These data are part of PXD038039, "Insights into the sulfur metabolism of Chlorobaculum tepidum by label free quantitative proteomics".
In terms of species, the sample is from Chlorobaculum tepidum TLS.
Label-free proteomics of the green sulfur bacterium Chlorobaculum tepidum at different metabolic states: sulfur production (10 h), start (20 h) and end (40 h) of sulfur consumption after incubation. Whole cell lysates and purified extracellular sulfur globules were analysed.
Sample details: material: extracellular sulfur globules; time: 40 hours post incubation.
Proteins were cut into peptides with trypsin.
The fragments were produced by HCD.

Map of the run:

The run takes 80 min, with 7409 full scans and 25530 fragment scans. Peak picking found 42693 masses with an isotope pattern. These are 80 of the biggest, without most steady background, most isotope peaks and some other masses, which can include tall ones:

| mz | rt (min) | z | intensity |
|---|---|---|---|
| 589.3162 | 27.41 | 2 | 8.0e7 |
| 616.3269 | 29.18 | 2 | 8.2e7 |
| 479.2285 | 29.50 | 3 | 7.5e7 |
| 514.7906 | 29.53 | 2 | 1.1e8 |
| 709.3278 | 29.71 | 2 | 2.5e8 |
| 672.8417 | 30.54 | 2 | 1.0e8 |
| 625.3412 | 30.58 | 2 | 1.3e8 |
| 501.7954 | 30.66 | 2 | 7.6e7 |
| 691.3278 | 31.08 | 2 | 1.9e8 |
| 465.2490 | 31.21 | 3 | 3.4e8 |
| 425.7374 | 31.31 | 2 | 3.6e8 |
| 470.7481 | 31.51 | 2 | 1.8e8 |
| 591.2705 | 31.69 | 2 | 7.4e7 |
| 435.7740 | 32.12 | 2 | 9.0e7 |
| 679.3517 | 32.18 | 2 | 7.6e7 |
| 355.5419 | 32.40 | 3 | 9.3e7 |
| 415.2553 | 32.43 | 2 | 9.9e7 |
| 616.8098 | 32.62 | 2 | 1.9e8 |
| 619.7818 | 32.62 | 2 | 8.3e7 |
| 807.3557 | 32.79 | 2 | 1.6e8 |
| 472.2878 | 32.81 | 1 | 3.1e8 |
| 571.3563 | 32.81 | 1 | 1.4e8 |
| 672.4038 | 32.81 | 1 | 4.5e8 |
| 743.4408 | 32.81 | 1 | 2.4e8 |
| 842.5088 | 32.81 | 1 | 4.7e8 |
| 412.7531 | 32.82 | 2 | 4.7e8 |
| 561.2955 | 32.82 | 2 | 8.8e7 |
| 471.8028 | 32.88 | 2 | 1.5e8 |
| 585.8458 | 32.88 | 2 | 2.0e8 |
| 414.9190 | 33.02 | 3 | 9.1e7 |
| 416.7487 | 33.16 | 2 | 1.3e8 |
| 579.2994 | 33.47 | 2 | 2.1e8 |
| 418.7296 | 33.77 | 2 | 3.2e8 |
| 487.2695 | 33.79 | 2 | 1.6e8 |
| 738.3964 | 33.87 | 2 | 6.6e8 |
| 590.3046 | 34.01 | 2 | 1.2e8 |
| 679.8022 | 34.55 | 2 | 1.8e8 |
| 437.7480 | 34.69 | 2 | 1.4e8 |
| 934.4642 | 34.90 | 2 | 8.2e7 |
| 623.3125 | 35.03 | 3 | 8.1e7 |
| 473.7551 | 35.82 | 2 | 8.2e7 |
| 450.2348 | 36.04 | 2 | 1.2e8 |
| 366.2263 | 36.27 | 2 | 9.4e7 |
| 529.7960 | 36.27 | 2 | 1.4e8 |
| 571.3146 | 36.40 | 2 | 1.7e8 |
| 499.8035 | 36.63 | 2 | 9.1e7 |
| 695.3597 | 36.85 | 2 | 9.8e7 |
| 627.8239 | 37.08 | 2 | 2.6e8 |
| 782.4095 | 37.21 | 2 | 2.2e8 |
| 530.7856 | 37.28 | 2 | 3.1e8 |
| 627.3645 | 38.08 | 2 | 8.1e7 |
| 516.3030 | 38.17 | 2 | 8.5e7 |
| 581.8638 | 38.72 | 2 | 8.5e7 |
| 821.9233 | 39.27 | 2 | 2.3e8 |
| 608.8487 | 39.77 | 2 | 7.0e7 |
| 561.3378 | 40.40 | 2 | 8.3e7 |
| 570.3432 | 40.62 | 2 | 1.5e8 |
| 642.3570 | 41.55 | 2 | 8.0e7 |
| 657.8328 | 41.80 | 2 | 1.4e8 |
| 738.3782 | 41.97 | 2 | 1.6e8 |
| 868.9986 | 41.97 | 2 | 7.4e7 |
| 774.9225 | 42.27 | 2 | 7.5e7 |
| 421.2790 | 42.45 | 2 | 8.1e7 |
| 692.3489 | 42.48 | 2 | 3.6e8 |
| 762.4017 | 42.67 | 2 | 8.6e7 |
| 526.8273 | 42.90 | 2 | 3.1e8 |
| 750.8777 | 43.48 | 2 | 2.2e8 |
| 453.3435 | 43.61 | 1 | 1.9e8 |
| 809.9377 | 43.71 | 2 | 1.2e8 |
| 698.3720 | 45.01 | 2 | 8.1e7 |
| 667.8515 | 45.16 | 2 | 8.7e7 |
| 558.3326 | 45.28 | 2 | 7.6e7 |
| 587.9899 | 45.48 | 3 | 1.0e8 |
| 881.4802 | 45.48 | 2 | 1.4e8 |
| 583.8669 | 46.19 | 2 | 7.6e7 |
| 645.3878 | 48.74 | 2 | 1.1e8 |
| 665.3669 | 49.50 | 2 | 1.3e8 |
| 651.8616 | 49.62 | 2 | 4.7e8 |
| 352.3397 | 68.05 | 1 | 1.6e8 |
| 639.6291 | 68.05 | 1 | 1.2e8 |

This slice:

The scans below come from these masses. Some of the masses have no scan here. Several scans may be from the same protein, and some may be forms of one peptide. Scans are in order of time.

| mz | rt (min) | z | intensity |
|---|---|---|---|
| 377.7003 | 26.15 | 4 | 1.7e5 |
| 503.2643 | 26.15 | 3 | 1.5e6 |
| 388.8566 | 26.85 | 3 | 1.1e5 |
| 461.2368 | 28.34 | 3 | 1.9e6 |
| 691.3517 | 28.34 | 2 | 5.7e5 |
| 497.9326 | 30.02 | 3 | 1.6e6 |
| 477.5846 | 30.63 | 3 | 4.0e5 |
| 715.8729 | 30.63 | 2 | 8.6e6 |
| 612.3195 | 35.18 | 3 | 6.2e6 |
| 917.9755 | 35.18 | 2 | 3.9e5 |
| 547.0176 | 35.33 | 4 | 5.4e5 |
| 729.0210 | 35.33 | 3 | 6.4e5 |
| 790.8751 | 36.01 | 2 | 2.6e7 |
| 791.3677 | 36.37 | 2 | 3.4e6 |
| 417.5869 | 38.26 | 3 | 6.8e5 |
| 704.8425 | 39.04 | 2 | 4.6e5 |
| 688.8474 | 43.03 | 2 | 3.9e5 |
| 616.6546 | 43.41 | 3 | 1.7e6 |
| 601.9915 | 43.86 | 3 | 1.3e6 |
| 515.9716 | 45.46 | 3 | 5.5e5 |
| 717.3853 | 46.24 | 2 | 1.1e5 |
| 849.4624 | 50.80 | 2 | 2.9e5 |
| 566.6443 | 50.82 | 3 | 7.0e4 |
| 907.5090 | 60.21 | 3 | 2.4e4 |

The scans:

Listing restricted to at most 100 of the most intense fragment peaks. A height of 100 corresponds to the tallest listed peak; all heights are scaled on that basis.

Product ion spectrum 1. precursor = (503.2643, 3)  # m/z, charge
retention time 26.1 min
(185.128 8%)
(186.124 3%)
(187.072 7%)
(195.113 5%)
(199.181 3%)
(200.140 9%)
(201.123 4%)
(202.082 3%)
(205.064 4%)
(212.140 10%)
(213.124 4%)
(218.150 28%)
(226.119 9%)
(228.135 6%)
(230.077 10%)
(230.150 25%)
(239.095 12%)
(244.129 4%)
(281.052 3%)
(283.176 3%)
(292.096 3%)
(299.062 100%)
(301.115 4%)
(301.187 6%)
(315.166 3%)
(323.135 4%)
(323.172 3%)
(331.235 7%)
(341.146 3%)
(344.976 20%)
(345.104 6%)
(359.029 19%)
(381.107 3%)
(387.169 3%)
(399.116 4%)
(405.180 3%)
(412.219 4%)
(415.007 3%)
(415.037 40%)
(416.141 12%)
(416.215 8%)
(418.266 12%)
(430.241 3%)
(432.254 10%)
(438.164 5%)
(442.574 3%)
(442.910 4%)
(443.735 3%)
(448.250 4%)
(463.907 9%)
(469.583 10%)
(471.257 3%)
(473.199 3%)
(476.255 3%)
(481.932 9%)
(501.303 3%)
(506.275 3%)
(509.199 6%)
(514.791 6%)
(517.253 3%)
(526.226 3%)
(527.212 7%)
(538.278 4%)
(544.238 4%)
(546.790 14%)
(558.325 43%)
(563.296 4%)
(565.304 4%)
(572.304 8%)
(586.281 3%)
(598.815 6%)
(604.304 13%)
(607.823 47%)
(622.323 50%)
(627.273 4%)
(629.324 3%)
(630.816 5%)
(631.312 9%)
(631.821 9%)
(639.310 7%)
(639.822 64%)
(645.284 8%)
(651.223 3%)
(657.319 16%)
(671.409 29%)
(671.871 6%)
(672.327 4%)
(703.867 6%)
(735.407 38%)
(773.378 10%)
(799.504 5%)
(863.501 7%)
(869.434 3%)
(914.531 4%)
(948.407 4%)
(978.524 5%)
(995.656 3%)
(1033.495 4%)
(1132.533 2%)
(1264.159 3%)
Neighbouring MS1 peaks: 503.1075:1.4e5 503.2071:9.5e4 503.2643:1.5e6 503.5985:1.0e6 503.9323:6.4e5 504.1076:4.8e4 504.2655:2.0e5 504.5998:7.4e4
Candidate sequences:
1. TKADNDKLGM[Oxidation]SLAK | firm, 99%
From: Elongation factor G (fusA-1, Q8KAG9)
Labelled peaks: y2 (218.150) | y3 (331.235) | y4 (418.266) | y5 (565.304) | y6 (622.323) | y7 (735.407) | y8 (863.501) | y8 2+ (432.254) | y9 (978.524) | y10 2+ (546.790) | y11 2+ (604.304) | y12 2+ (639.822) | y13 2+ (703.867) | y13 3+ (469.583) | b2 (230.150) | b3 (301.187) | b4 (416.215) | b6 (645.284) | b7 (773.378) | b8 2+ (443.735) | y2-H2O (200.140) | y2-NH3 (201.123) | y5-CH4SO (501.303) | y6-CH4SO (558.325) | y7-CH4SO (671.409) | y8-CH4SO (799.504) | y9-CH4SO (914.531) | y10-CH4SO 2+ (514.791) | y10-NH3 2+ (538.278) | y11-CH4SO 2+ (572.304) | y12-CH4SO 2+ (607.823) | y12-H2O 2+ (630.816) | y12-NH3 2+ (631.312) | y13-CH4SO 2+ (671.871) | b2-H2O (212.140) | b2-NH3 (213.124) | b3-H2O (283.176) | b6-H2O (627.273) | b8-NH3 (869.434) | parent-CH4SO 3+ (481.932) | internal GM[Oxidation]S (292.096) | internal ADN (301.115) | internal KAD (315.166) | internal DND (345.104) | internal LGM[Oxidation]S (405.180) | internal ADND (416.141) | internal NDKL (471.257) | internal DNDK (473.199)

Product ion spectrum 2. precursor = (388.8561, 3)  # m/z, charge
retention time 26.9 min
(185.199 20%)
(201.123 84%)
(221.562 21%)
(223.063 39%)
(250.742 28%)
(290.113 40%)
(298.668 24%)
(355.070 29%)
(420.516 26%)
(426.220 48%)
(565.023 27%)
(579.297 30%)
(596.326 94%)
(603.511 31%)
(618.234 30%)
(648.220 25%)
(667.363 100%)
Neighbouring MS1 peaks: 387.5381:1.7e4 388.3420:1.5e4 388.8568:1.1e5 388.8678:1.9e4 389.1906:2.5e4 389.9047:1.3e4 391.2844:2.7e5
Candidate sequences:
1. YGNYAGLNHR | good, 90%
From: Elongation factor G (fusA-1, Q8KAG9)
Labelled peaks: y3 (426.220) | y5 (596.326) | y5 2+ (298.668) | y6 (667.363) | y5-NH3 (579.297)

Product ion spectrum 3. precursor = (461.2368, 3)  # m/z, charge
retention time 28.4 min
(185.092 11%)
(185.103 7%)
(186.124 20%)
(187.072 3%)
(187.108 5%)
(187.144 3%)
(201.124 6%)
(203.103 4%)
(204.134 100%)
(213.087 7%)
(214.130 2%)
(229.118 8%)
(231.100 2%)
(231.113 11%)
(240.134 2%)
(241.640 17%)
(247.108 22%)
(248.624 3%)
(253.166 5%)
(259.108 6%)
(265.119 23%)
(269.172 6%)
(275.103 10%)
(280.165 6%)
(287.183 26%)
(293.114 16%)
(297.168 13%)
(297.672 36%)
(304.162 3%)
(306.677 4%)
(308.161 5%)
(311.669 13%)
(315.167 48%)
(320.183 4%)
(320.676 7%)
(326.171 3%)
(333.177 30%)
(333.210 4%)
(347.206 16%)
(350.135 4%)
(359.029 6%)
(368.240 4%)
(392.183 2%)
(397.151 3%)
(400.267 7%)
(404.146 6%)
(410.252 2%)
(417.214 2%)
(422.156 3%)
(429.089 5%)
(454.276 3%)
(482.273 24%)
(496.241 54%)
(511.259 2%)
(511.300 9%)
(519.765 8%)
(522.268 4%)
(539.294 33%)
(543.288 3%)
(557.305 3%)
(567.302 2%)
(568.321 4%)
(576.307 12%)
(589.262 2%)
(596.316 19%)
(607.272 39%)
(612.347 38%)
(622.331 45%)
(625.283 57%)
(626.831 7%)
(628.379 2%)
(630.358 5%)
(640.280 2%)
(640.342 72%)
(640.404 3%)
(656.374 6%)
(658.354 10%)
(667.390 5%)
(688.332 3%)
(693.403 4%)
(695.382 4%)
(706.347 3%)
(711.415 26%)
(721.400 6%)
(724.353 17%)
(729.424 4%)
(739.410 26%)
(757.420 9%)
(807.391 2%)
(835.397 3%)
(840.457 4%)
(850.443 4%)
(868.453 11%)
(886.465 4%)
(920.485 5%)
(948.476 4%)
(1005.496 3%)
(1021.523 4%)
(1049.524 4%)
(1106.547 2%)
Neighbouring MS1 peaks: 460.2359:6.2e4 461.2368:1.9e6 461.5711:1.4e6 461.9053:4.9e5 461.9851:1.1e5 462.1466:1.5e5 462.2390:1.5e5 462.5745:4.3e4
Candidate sequences:
1. ETIRGTVEYEGK | firm, 99%
From: Elongation factor G (fusA-1, Q8KAG9)
Labelled peaks: y2 (204.134) | y3 (333.177) | y4 (496.241) | y4 2+ (248.624) | y5 (625.283) | y6 (724.353) | y9 2+ (519.765) | y10 2+ (576.307) | y11 2+ (626.831) | b2 (231.100) | b5 (557.305) | b6 (658.354) | b7 (757.420) | b8 (886.465) | b9 (1049.524) | y2-H2O (186.124) | y2-NH3 (187.108) | y3-H2O (315.167) | y5-H2O (607.272) | y6-H2O (706.347) | y7-H2O (807.391) | y10-H2O 2+ (567.302) | b2-H2O (213.087) | b3-H2O (326.171) | b4-H2O (482.273) | b4-H2O 2+ (241.640) | b5-H2O (539.294) | b6-H2O (640.342) | b6-H2O 2+ (320.676) | b7-H2O (739.410) | b8-H2O (868.453) | a2 (203.103) | a6 (630.358) | a7 (729.424) | internal EG (187.072) | internal TV (201.124) | internal RG (214.130) | internal VE (229.118) | internal EY-CO (265.119) | internal EY-H2O (275.103) | internal EY (293.114) | internal YEG (350.135) | internal VEY (392.183) | internal EYE-H2O (404.146) | internal EYE (422.156)

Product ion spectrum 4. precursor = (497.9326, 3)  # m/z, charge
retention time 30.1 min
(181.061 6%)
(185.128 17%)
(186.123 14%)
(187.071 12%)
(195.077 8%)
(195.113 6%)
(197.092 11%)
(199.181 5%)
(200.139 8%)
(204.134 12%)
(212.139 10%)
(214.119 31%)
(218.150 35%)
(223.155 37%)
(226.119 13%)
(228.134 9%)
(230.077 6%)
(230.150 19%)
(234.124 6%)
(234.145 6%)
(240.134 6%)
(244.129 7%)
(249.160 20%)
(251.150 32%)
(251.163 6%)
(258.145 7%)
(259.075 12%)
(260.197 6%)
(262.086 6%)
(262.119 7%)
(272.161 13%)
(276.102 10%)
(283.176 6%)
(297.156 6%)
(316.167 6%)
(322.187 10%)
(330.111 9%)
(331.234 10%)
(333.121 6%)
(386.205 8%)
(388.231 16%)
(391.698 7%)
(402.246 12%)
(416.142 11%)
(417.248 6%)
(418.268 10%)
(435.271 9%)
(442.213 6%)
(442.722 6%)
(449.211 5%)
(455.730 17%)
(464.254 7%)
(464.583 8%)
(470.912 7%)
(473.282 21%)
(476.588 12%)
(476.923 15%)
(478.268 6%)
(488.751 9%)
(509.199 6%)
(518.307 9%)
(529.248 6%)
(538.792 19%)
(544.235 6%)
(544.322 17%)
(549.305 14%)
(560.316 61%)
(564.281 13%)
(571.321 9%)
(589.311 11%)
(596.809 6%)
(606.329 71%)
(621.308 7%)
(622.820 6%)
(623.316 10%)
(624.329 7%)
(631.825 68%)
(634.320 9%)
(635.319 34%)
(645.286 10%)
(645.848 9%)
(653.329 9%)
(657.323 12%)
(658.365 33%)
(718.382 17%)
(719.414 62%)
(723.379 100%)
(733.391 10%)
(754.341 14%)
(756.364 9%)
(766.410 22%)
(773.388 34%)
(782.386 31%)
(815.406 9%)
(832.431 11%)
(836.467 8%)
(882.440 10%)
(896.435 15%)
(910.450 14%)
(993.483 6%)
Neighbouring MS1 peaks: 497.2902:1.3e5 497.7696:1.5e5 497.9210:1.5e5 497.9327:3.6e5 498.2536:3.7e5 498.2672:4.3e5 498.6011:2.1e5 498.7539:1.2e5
Compared with scan 1, the neutral mass is about 16.00 Da lighter. Recurring here: that scan's b2, b6, b7, y2, y3 and y4. Shifted by that mass, divided by the ion's charge: scan 1's y5 to 549.305, y6 to 606.329, y7 to 719.414, y10 2+ to 538.792, y12 2+ to 631.825.
Candidate sequences:
1. TKADNDKLGMSLAK | firm, 99%
From: Elongation factor G (fusA-1, Q8KAG9)
Labelled peaks: y2 (218.150) | y3 (331.234) | y4 (418.268) | y5 (549.305) | y6 (606.329) | y7 (719.414) | y10 2+ (538.792) | y12 2+ (631.825) | y13 3+ (464.254) | b2 (230.150) | b6 (645.286) | b7 (773.388) | y2-H2O (200.139) | y12-H2O 2+ (622.820) | y12-NH3 2+ (623.316) | b2-H2O (212.139) | b3-H2O (283.176) | b10-NH3 2+ (529.248) | internal GMS (276.102) | internal ADND (416.142)
Another precursor seems to contribute: TGIYSAGAVR/2 at m/z 497.77, with b3 (272.161) | y4 (402.246) | y5 (473.282) | y6 (560.316) | y7 (723.379) | y8 (836.467)

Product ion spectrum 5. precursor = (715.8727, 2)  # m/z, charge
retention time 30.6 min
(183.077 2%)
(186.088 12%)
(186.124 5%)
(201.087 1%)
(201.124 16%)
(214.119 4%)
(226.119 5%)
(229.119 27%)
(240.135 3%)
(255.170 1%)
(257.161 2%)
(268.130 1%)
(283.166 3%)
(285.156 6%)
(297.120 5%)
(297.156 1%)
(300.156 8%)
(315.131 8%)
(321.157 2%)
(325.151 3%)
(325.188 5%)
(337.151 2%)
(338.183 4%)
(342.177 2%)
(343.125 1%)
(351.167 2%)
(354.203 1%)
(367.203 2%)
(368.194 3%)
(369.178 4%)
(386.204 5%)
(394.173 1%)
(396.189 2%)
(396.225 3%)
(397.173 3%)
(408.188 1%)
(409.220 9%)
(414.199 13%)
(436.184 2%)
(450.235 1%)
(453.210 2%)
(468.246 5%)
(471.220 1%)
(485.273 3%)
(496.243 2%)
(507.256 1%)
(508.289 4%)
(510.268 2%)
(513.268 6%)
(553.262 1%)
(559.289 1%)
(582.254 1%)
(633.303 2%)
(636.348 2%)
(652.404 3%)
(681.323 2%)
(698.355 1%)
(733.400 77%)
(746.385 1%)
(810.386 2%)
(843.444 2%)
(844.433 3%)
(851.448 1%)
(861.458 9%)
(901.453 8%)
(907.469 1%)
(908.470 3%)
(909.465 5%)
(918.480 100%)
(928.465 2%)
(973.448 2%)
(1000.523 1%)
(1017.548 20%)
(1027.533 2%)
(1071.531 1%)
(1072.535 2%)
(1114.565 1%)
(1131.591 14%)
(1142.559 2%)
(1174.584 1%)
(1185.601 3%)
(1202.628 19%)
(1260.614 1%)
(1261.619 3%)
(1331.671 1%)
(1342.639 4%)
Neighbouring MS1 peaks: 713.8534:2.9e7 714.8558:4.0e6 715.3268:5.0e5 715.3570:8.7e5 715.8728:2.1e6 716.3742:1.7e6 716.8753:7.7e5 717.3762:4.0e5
Candidate sequences:
1. VEANVGQPQVAYR | firm, 99%
From: Elongation factor G (fusA-1, Q8KAG9)
Labelled peaks: y2 (338.183) | y3 (409.220) | y4 (508.289) | y5 (636.348) | y6 (733.400) | y6 2+ (367.203) | y7 (861.458) | y8 (918.480) | y9 (1017.548) | y10 (1131.591) | y11 (1202.628) | y12 (1331.671) | b2 (229.119) | b3 (300.156) | b4 (414.199) | b5 (513.268) | y2-NH3 (321.157) | y7-NH3 (844.433) | y8-NH3 (901.453) | y9-NH3 (1000.523) | y10-NH3 (1114.565) | y11-NH3 (1185.601) | b4-H2O (396.189) | b4-NH3 (397.173) | b5-NH3 (496.243) | b6-NH3 (553.262) | b7-NH3 (681.323) | a2 (201.124) | a4 (386.204) | a5 (485.273) | internal EA-H2O (183.077) | internal AN (186.088) | internal NV-CO (186.124) | internal EA (201.087) | internal NV (214.119) | internal QP (226.119) | internal ANV (285.156) | internal EAN-H2O (297.120) | internal EAN (315.131) | internal PQV (325.188) | internal ANVG (342.177) | internal PQVA (396.225) | internal PQVAY (559.289)

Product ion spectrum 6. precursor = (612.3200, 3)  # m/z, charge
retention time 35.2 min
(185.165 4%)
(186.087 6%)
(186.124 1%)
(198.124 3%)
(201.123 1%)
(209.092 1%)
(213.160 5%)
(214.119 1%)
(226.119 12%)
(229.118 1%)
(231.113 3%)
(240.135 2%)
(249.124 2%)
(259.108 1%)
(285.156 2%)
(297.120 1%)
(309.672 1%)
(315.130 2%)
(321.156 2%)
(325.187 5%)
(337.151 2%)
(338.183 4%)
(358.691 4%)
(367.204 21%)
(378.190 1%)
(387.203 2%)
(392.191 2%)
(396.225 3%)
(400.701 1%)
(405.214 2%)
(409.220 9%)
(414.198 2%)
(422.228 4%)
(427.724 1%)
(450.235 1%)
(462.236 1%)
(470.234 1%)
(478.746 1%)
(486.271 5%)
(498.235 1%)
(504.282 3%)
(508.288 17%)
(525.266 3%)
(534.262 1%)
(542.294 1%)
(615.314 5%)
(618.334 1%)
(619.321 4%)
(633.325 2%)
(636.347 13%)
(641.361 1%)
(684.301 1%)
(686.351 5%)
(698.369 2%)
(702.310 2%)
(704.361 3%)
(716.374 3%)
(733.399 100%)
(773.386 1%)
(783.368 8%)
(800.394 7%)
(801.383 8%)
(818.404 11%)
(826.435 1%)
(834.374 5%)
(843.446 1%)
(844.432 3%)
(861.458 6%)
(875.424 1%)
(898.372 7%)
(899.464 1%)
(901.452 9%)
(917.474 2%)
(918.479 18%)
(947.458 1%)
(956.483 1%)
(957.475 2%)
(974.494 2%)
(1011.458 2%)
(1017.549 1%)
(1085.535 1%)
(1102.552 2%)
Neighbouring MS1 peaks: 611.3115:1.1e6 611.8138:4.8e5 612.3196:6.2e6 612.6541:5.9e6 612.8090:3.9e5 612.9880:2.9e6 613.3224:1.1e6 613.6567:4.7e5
Relative to scan 5, the neutral mass is about 404.21 Da heavier. The peaks in common include that scan's y3, y4, y5, y6, y6 2+, y7, y8 and y9. Moved by the same mass: scan 5's b2 to 633.325 (b5 here), b3 to 704.361 (b6 here), b4 to 818.404 (b7 here), b5 to 917.474 (b8 here).
Candidate sequences:
1. EFKVEANVGQPQVAYR | firm, 99%
From: Elongation factor G (fusA-1, Q8KAG9)
Labelled peaks: y2 (338.183) | y3 (409.220) | y4 (508.288) | y5 (636.347) | y6 (733.399) | y6 2+ (367.204) | y7 (861.458) | y8 (918.479) | y9 (1017.549) | b3 (405.214) | b4 (504.282) | b5 (633.325) | b6 (704.361) | b7 (818.404) | b8 (917.474) | b9 (974.494) | b10 (1102.552) | y2-NH3 (321.156) | y3-NH3 (392.191) | y5-NH3 (619.321) | y6-NH3 (716.374) | y6-NH3 2+ (358.691) | y7-NH3 (844.432) | y8-NH3 (901.452) | b2-H2O (259.108) | b3-H2O (387.203) | b4-H2O (486.271) | b5-H2O (615.314) | b6-H2O (686.351) | b7-H2O (800.394) | b7-NH3 (801.383) | b7-H2O 2+ (400.701) | b8-H2O (899.464) | b8-H2O 2+ (450.235) | b9-H2O (956.483) | b9-NH3 (957.475) | b9-H2O 2+ (478.746) | b10-NH3 (1085.535) | a2 (249.124) | internal AN (186.087) | internal NV-CO (186.124) | internal QP-CO (198.124) | internal VE-CO (201.123) | internal NV (214.119) | internal QP (226.119) | internal VE (229.118) | internal ANV (285.156) | internal EAN-H2O (297.120) | internal EAN (315.130) | internal PQV (325.187) | internal PQVA (396.225) | internal VEAN (414.198) | internal QVAY (462.236)

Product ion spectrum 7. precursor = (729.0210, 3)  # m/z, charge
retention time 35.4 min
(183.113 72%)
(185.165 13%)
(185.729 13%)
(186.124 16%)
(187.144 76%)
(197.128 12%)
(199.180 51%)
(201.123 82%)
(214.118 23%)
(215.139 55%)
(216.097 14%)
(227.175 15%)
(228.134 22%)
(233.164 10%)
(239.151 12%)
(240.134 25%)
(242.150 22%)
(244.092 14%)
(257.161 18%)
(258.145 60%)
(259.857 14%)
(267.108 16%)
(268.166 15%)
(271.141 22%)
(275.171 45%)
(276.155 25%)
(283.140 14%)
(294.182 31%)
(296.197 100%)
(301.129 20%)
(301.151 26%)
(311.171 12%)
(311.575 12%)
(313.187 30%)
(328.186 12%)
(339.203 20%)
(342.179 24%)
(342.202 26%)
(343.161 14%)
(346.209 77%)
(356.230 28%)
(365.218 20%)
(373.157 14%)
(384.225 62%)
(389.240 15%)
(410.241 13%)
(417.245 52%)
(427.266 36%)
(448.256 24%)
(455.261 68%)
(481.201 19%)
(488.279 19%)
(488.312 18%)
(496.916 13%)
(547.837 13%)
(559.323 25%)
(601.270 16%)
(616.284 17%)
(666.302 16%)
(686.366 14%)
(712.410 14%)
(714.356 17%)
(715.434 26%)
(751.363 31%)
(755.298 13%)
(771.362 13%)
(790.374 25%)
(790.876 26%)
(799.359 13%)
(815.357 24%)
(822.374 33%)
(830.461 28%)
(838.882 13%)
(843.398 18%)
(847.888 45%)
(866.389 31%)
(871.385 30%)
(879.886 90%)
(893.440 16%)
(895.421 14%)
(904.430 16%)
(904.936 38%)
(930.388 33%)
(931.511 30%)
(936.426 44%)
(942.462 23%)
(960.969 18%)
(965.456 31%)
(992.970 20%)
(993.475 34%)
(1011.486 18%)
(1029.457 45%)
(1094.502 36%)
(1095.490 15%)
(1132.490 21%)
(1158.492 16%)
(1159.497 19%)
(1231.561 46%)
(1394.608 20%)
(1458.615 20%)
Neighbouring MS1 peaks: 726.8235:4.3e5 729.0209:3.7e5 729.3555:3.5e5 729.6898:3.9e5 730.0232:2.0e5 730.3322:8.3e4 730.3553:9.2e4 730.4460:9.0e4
Candidate sequences:
1. VTLIDGKYHEVDSSEM[Oxidation]AFK | firm, 99%
From: Elongation factor G (fusA-1, Q8KAG9)
Labelled peaks: y2 (294.182) | y3 (365.218) | y3 2+ (183.113) | y7 (815.357) | y8 (930.388) | y9 (1029.457) | y10 (1158.492) | y12 (1458.615) | y14 2+ (822.374) | y15 2+ (879.886) | y16 2+ (936.426) | y17 2+ (992.970) | b2 (201.123) | y4-CH4SO (448.256) | y7-CH4SO (751.363) | y8-CH4SO (866.389) | y9-CH4SO (965.456) | y10-CH4SO (1094.502) | y11-CH4SO (1231.561) | y14-CH4SO 2+ (790.374) | y15-CH4SO 2+ (847.888) | y16-CH4SO 2+ (904.430) | y17-CH4SO 2+ (960.969) | b3-H2O (296.197) | internal DGK (301.151) | internal LID (342.202) | internal HEVD (481.201) | y14-CH4SO 2+ 13C (790.876) | y17 2+ 13C (993.475) | y10 13C (1159.497)

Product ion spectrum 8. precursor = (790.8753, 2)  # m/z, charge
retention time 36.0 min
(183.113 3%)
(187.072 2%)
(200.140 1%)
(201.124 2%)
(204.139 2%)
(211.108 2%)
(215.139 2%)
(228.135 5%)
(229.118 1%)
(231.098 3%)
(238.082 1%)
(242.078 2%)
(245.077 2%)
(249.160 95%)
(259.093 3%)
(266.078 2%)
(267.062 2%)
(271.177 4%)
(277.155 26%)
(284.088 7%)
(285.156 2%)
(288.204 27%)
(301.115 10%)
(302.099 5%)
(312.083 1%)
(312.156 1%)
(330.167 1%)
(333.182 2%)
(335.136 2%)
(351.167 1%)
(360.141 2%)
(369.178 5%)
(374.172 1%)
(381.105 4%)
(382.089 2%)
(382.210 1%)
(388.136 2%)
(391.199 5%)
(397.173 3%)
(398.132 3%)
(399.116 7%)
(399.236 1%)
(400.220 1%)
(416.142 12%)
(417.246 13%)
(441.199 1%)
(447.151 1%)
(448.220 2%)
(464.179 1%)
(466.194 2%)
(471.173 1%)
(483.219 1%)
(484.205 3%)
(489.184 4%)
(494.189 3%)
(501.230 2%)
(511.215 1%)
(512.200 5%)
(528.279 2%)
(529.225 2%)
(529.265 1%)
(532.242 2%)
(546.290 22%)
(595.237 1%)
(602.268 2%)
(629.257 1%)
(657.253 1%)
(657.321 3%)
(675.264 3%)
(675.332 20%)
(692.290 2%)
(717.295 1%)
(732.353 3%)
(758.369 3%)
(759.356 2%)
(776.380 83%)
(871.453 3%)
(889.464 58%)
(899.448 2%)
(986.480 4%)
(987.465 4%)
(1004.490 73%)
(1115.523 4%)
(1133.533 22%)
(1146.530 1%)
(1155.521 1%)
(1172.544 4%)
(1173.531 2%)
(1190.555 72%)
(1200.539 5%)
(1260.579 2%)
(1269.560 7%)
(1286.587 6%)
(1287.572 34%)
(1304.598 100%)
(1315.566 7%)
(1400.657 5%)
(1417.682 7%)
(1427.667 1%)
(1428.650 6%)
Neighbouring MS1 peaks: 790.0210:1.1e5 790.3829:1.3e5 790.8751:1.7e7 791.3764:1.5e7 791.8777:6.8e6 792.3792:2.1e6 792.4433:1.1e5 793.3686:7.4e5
Candidate sequences:
1. YLNGEDITEEEIR | firm, 99%
From: Elongation factor G (fusA-1, Q8KAG9)
Labelled peaks: y2 (288.204) | y3 (417.246) | y4 (546.290) | y5 (675.332) | y6 (776.380) | y7 (889.464) | y8 (1004.490) | y9 (1133.533) | y10 (1190.555) | y11 (1304.598) | y12 (1417.682) | b2 (277.155) | b3 (391.199) | b4 (448.220) | b6 (692.290) | y2-NH3 (271.177) | y3-H2O (399.236) | y3-NH3 (400.220) | y4-H2O (528.279) | y4-NH3 (529.265) | y5-H2O (657.321) | y6-H2O (758.369) | y6-NH3 (759.356) | y7-H2O (871.453) | y8-H2O (986.480) | y8-NH3 (987.465) | y9-H2O (1115.523) | y10-H2O (1172.544) | y10-NH3 (1173.531) | y11-H2O (1286.587) | y11-NH3 (1287.572) | y12-NH3 (1400.657) | b3-NH3 (374.172) | b6-NH3 (675.264) | a2 (249.160) | internal GE (187.072) | internal LN-CO (200.140) | internal DI-CO (201.124) | internal IT (215.139) | internal LN (228.135) | internal DI (229.118) | internal TE (231.098) | internal ED (245.077) | internal EE (259.093) | internal GED-H2O (284.088) | internal LNG (285.156) | internal NGE (301.115) | internal GED (302.099) | internal DIT-H2O (312.156) | internal DIT (330.167) | internal TEE (360.141) | internal EEE (388.136) | internal NGED (416.142) | internal TEEE (489.184)

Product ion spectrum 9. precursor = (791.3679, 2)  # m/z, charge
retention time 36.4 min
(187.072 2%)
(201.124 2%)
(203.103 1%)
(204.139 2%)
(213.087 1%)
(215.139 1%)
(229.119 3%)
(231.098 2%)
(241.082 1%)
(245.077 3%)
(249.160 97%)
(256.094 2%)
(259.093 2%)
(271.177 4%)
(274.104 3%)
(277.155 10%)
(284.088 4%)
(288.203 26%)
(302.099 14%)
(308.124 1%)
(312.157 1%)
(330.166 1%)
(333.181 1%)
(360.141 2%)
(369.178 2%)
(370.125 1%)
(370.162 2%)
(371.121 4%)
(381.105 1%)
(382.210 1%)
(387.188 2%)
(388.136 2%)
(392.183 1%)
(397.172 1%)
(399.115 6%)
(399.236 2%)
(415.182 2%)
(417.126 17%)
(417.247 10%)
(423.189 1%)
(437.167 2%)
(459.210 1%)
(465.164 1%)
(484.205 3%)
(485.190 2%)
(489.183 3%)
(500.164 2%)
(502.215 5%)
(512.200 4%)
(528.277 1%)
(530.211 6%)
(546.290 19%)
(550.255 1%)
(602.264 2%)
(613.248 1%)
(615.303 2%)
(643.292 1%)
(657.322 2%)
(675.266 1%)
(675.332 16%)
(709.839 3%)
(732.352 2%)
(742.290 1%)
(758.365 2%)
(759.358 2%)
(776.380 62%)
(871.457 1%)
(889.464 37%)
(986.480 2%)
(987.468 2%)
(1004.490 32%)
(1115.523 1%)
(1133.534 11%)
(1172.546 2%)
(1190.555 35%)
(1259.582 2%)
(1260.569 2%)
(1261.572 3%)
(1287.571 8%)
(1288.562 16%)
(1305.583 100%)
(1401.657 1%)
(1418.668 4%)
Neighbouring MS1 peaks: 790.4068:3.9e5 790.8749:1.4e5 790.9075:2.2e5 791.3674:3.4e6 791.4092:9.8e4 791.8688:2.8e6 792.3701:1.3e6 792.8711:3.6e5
Against scan 8, the neutral mass is about 0.99 Da heavier. The peaks in common include scan 8's y3, y4, y5, y6, y7, y8, y9 and y10. Shifted by that mass: scan 8's b3 to 392.183, y11 to 1305.583, y12 to 1418.668.
Candidate sequences:
1. YLN[Deamidated]GEDITEEEIR | firm, 99%
From: Elongation factor G (fusA-1, Q8KAG9)
Labelled peaks: y2 (288.203) | y3 (417.247) | y4 (546.290) | y5 (675.332) | y6 (776.380) | y7 (889.464) | y8 (1004.490) | y9 (1133.534) | y10 (1190.555) | y11 (1305.583) | y12 (1418.668) | y12 2+ (709.839) | b2 (277.155) | b3 (392.183) | y2-NH3 (271.177) | y3-H2O (399.236) | y4-H2O (528.277) | y5-H2O (657.322) | y6-H2O (758.365) | y6-NH3 (759.358) | y7-H2O (871.457) | y8-H2O (986.480) | y8-NH3 (987.468) | y9-H2O (1115.523) | y10-H2O (1172.546) | y11-H2O (1287.571) | y11-NH3 (1288.562) | b6-H2O (675.266) | a2 (249.160) | internal GE (187.072) | internal LN[Deamidated]-CO (201.124) | internal TE-CO (203.103) | internal TE-H2O (213.087) | internal IT (215.139) | internal LN[Deamidated] (229.119) | internal TE (231.098) | internal EE-H2O (241.082) | internal ED (245.077) | internal EE (259.093) | internal N[Deamidated]GE-H2O (284.088) | internal N[Deamidated]GE (302.099) | internal DIT-H2O (312.157) | internal DIT (330.166) | internal TEE (360.141) | internal EEE-H2O (370.125) | internal EEE (388.136) | internal LN[Deamidated]GE (415.182) | internal N[Deamidated]GED (417.126) | internal EDIT (459.210) | internal TEEE (489.183)

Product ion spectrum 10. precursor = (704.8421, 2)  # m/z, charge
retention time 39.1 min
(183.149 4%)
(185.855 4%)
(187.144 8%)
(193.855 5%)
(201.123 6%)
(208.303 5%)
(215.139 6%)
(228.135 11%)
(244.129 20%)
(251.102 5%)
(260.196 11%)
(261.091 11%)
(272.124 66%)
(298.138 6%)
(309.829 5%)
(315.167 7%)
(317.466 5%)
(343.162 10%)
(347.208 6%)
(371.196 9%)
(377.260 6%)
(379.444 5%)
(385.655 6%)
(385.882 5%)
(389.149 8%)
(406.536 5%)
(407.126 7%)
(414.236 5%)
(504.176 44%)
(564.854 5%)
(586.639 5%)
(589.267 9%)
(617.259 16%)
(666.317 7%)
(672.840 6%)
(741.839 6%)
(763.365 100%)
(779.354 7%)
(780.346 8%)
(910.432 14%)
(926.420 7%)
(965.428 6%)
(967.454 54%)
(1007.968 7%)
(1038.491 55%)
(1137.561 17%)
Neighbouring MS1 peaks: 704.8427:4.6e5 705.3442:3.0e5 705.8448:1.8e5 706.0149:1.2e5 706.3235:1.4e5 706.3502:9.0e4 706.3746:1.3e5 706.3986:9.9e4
Candidate sequences:
1. DGVVAGFPM[Dioxidation]QDIK | good, 85%
From: Elongation factor G (fusA-1, Q8KAG9)
Labelled peaks: y2 (260.196) | y5 (666.317) | y6 (763.365) | y7 (910.432) | y8 (967.454) | y9 (1038.491) | y10 (1137.561) | b3 (272.124) | b4 (371.196) | a3 (244.129) | internal VAG (228.135) | internal PM[Dioxidation] (261.091) | internal PM[Dioxidation]Q (389.149) | internal PM[Dioxidation]QD (504.176) | internal PM[Dioxidation]QDI (617.259)

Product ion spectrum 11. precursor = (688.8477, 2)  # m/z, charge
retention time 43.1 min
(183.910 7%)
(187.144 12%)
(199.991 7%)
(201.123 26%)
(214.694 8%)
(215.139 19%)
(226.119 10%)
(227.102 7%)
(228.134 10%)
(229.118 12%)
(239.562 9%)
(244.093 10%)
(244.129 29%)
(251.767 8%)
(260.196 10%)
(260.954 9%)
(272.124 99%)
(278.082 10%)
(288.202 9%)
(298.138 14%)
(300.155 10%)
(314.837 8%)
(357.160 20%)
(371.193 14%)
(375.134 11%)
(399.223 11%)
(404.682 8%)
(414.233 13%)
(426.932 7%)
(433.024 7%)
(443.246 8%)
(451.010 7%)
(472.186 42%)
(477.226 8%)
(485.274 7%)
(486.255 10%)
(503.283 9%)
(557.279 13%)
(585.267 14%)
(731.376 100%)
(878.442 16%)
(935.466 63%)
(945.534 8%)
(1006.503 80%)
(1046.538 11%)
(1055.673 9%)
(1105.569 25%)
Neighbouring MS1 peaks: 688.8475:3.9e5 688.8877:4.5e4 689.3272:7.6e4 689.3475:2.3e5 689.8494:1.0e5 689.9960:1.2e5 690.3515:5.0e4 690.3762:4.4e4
Against scan 10, the neutral mass is about 31.99 Da lighter. Recurring here: that scan's b3, b4 and y2. Shifted by that mass: scan 10's y6 to 731.376, y7 to 878.442, y8 to 935.466, y9 to 1006.503, y10 to 1105.569.
Candidate sequences:
1. DGVVAGFPMQDIK | firm, 99%
From: Elongation factor G (fusA-1, Q8KAG9)
Labelled peaks: y2 (260.196) | y4 (503.283) | y6 (731.376) | y7 (878.442) | y8 (935.466) | y9 (1006.503) | y10 (1105.569) | b3 (272.124) | b4 (371.193) | y4-H2O (485.274) | y4-NH3 (486.255) | a3 (244.129) | internal DI-CO (201.123) | internal VAG (228.134) | internal DI (229.118) | internal QD (244.093) | internal PMQ (357.160) | internal MQD (375.134) | internal PMQD (472.186) | internal PMQDI (585.267)

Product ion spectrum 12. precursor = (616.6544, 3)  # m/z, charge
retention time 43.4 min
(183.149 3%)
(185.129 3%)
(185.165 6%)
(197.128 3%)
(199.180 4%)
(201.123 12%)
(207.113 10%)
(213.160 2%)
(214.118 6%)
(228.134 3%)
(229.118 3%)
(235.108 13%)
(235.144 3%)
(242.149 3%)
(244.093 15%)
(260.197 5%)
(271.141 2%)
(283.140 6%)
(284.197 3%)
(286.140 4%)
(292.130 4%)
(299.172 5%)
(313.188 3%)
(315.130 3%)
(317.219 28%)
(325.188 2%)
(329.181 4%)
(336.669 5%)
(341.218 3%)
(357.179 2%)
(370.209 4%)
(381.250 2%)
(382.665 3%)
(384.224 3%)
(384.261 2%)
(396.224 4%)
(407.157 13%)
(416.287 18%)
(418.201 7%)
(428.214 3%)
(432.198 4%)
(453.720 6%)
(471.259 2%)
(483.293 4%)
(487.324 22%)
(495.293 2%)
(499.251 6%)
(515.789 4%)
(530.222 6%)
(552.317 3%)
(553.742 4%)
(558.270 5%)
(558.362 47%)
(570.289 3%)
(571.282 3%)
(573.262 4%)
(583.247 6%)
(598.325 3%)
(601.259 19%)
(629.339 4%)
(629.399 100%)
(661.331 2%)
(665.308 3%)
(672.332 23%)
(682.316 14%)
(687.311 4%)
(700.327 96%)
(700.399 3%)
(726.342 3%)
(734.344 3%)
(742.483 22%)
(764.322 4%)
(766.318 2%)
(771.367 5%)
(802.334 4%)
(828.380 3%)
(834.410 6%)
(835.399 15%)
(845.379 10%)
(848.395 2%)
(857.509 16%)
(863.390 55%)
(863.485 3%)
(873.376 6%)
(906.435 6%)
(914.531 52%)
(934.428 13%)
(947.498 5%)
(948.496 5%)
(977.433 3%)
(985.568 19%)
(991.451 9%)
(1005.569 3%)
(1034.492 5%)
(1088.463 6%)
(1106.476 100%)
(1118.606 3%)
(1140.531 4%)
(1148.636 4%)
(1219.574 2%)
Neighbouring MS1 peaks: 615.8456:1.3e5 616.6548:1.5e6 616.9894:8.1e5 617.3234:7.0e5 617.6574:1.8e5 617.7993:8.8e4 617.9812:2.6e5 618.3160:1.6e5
Candidate sequences:
1. EERDAVYAGDIAAAVGLK | firm, 99%
From: Elongation factor G (fusA-1, Q8KAG9)
Labelled peaks: y2 (260.197) | y3 (317.219) | y4 (416.287) | y5 (487.324) | y6 (558.362) | y7 (629.399) | y8 (742.483) | y9 (857.509) | y10 (914.531) | y11 (985.568) | y12 (1148.636) | b4 (530.222) | b5 (601.259) | b6 (700.327) | b7 (863.390) | b7 2+ (432.198) | b8 (934.428) | b9 (991.451) | b10 (1106.476) | b10 2+ (553.742) | b5-H2O (583.247) | b5-H2O 2+ (292.130) | b6-H2O (682.316) | b7-H2O (845.379) | b10-H2O (1088.463) | a5 (573.262) | a6 (672.332) | a7 (835.399) | a8 (906.435) | internal IA (185.129) | internal DI-CO (201.123) | internal YA-CO (207.113) | internal AAA (214.118) | internal AVG (228.134) | internal DI (229.118) | internal YA (235.108) | internal AAV (242.149) | internal AGD (244.093) | internal DAV (286.140) | internal AAVG (299.172) | internal AAAV (313.188) | internal AVGL (341.218) | internal AGDI (357.179) | internal YAGD (407.157)

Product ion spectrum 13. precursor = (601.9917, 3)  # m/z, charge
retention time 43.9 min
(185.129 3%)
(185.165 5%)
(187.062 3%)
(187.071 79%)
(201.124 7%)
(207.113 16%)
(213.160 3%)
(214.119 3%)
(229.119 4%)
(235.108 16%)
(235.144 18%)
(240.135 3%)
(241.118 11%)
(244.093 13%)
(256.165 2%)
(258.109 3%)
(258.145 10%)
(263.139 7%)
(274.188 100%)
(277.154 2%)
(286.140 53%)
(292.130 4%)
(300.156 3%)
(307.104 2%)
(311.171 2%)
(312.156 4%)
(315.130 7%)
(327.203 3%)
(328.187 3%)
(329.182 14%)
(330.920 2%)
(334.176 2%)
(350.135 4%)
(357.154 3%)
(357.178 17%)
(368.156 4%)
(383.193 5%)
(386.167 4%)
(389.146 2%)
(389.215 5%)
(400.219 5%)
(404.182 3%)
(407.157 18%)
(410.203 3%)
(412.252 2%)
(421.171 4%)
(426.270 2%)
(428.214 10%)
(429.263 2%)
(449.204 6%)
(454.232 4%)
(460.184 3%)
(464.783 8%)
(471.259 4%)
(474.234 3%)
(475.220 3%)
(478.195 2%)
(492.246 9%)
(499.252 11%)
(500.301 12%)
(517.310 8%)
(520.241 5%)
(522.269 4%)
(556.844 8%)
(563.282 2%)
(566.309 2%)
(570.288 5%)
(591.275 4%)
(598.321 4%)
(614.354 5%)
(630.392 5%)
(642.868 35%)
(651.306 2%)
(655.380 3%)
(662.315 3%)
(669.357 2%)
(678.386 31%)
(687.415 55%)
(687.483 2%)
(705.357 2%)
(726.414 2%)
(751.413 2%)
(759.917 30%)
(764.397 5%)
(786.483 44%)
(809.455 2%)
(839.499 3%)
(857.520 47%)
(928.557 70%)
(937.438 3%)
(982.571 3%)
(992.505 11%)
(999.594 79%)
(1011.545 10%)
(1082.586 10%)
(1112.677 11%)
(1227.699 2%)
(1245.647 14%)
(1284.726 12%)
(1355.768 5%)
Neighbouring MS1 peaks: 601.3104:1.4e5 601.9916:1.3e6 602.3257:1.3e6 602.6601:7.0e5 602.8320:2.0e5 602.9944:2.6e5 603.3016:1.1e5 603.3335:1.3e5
Candidate sequences:
1. DAVYAGDIAAAVGLKDVR | firm, 99%
From: Elongation factor G (fusA-1, Q8KAG9)
Labelled peaks: y2 (274.188) | y3 (389.215) | y4 (517.310) | y5 (630.392) | y6 (687.415) | y7 (786.483) | y8 (857.520) | y8 2+ (429.263) | y9 (928.557) | y9 2+ (464.783) | y10 (999.594) | y10 2+ (500.301) | y11 (1112.677) | y11 2+ (556.844) | y12 (1227.699) | y12 2+ (614.354) | y13 (1284.726) | y13 2+ (642.868) | y14 (1355.768) | y14 2+ (678.386) | y15 2+ (759.917) | y16 2+ (809.455) | b2 (187.071) | b3 (286.140) | b4 (449.204) | b5 (520.241) | y10-NH3 (982.571) | a3 (258.145) | a5 (492.246) | internal IA (185.129) | internal DI-CO (201.124) | internal YA-CO (207.113) | internal AAA (214.119) | internal DI (229.119) | internal YA (235.108) | internal VY-CO (235.144) | internal AGD (244.093) | internal IAA (256.165) | internal VY (263.139) | internal YAG (292.130) | internal DIA (300.156) | internal IAAA (327.203) | internal AVY (334.176) | internal AGDI (357.178) | internal YAGD (407.157)
Another precursor seems to contribute: VIDLLEPYSR/2 at m/z 602.83, with b2 (213.160) | b3 (328.187) | y4 (522.269) | y5 (651.306) | y6 (764.397) | y8 (992.505)

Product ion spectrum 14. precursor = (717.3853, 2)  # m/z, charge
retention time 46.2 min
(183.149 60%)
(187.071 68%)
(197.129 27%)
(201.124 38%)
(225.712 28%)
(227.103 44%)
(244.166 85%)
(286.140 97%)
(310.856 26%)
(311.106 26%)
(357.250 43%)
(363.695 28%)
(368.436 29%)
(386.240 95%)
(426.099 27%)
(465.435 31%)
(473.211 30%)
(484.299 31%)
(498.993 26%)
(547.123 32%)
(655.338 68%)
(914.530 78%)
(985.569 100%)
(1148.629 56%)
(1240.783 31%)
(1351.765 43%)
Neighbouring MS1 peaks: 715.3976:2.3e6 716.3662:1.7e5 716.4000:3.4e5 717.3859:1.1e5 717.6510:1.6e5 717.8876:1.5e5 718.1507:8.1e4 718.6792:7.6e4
Relative to scan 13, the neutral mass is about 370.20 Da lighter. Recurring here: scan 13's b2 and b3. Moved by the same mass: scan 13's y13 to 914.530 (y10 here), y14 to 985.569 (y11 here).
Candidate sequences:
1. DAVYAGDIAAAVGLK | good, 90%
From: Elongation factor G (fusA-1, Q8KAG9)
Labelled peaks: y10 (914.530) | y11 (985.569) | y12 (1148.629) | b2 (187.071) | b3 (286.140)

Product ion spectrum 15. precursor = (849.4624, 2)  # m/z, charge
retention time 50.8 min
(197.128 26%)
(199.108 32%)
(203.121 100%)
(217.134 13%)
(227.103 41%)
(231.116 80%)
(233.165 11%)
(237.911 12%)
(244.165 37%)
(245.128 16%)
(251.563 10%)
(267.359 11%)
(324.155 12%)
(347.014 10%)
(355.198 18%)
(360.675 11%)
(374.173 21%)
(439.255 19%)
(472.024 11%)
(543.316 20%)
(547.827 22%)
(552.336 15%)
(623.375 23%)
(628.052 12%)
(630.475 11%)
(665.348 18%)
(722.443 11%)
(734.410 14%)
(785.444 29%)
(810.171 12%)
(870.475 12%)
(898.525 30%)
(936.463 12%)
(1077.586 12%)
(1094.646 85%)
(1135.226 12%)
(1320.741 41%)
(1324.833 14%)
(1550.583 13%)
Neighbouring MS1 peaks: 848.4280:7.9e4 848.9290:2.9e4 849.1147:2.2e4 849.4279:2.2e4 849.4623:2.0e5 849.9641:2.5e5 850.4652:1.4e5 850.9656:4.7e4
Candidate sequences:
1. MVFPEPVIEIAVEPK | firm, 99%
From: Elongation factor G (fusA-1, Q8KAG9)
Labelled peaks: y2 (244.165) | y5 (543.316) | y7 (785.444) | y8 (898.525) | y10 (1094.646) | y10 2+ (547.827) | y12 (1320.741) | y13 2+ (734.410) | b2 (231.116) | y3-H2O (355.198) | a2 (203.121) | internal PV (197.128) | internal PE-CO (199.108) | internal FP-CO (217.134) | internal PE (227.103) | internal FP (245.128) | internal PEP (324.155) | internal FPE (374.173) | internal EPVI (439.255) | internal PVIEI (552.336) | internal PVIEIA (623.375) | internal PEPVIE (665.348)

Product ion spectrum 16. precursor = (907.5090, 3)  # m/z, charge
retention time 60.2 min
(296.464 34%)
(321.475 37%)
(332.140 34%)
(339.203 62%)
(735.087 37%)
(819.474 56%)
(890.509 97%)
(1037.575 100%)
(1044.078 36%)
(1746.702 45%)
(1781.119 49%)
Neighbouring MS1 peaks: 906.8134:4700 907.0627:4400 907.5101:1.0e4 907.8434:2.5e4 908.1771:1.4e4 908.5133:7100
Candidate sequences:
1. LGANPVPIQIPIGQGEVFAGFVDLIR | tentative, 60%
From: Elongation factor G (fusA-1, Q8KAG9), if the peptide is right
Labelled peaks: y7 (819.474) | y9 (1037.575) | b9 (890.509) | internal PIQ (339.203)

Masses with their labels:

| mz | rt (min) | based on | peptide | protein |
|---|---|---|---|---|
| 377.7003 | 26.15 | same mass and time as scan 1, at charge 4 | TKADNDKLGM[Oxidation]SLAK | fusA-1 |
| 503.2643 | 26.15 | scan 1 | TKADNDKLGM[Oxidation]SLAK | fusA-1 |
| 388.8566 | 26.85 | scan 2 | YGNYAGLNHR | fusA-1 |
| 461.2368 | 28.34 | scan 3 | ETIRGTVEYEGK | fusA-1 |
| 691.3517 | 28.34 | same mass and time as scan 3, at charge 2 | ETIRGTVEYEGK | fusA-1 |
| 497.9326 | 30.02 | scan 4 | TKADNDKLGMSLAK | fusA-1 |
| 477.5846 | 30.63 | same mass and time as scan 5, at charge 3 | VEANVGQPQVAYR | fusA-1 |
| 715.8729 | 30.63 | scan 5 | VEANVGQPQVAYR | fusA-1 |
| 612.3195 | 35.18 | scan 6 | EFKVEANVGQPQVAYR | fusA-1 |
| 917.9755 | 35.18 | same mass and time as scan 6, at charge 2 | EFKVEANVGQPQVAYR | fusA-1 |
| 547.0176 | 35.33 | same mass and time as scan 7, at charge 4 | VTLIDGKYHEVDSSEM[Oxidation]AFK | fusA-1 |
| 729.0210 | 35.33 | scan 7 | VTLIDGKYHEVDSSEM[Oxidation]AFK | fusA-1 |
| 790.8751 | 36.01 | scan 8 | YLNGEDITEEEIR | fusA-1 |
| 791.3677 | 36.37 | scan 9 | YLN[Deamidated]GEDITEEEIR | fusA-1 |
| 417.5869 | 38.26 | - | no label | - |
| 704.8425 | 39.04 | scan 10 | DGVVAGFPM[Dioxidation]QDIK | fusA-1 |
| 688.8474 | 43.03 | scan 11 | DGVVAGFPMQDIK | fusA-1 |
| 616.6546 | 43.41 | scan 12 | EERDAVYAGDIAAAVGLK | fusA-1 |
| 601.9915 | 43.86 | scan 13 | DAVYAGDIAAAVGLKDVR | fusA-1 |
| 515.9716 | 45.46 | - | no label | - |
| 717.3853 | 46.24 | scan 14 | DAVYAGDIAAAVGLK | fusA-1 |
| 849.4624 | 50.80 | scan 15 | MVFPEPVIEIAVEPK | fusA-1 |
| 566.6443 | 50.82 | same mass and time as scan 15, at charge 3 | MVFPEPVIEIAVEPK | fusA-1 |
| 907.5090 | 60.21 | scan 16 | LGANPVPIQIPIGQGEVFAGFVDLIR (uncertain) | fusA-1, if the peptide is right |

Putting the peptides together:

- Scans 1, 2, 3, 4, 5, 6, 7, 8, 9, 10, 11, 12, 13, 14 and 15: 12 peptides of Elongation factor G (fusA-1, Q8KAG9). These scans cover residues 76-85, 238-250, 372-392, 409-437, 476-503 and 559-590 of its 704 residues. Scan 16 may belong here too.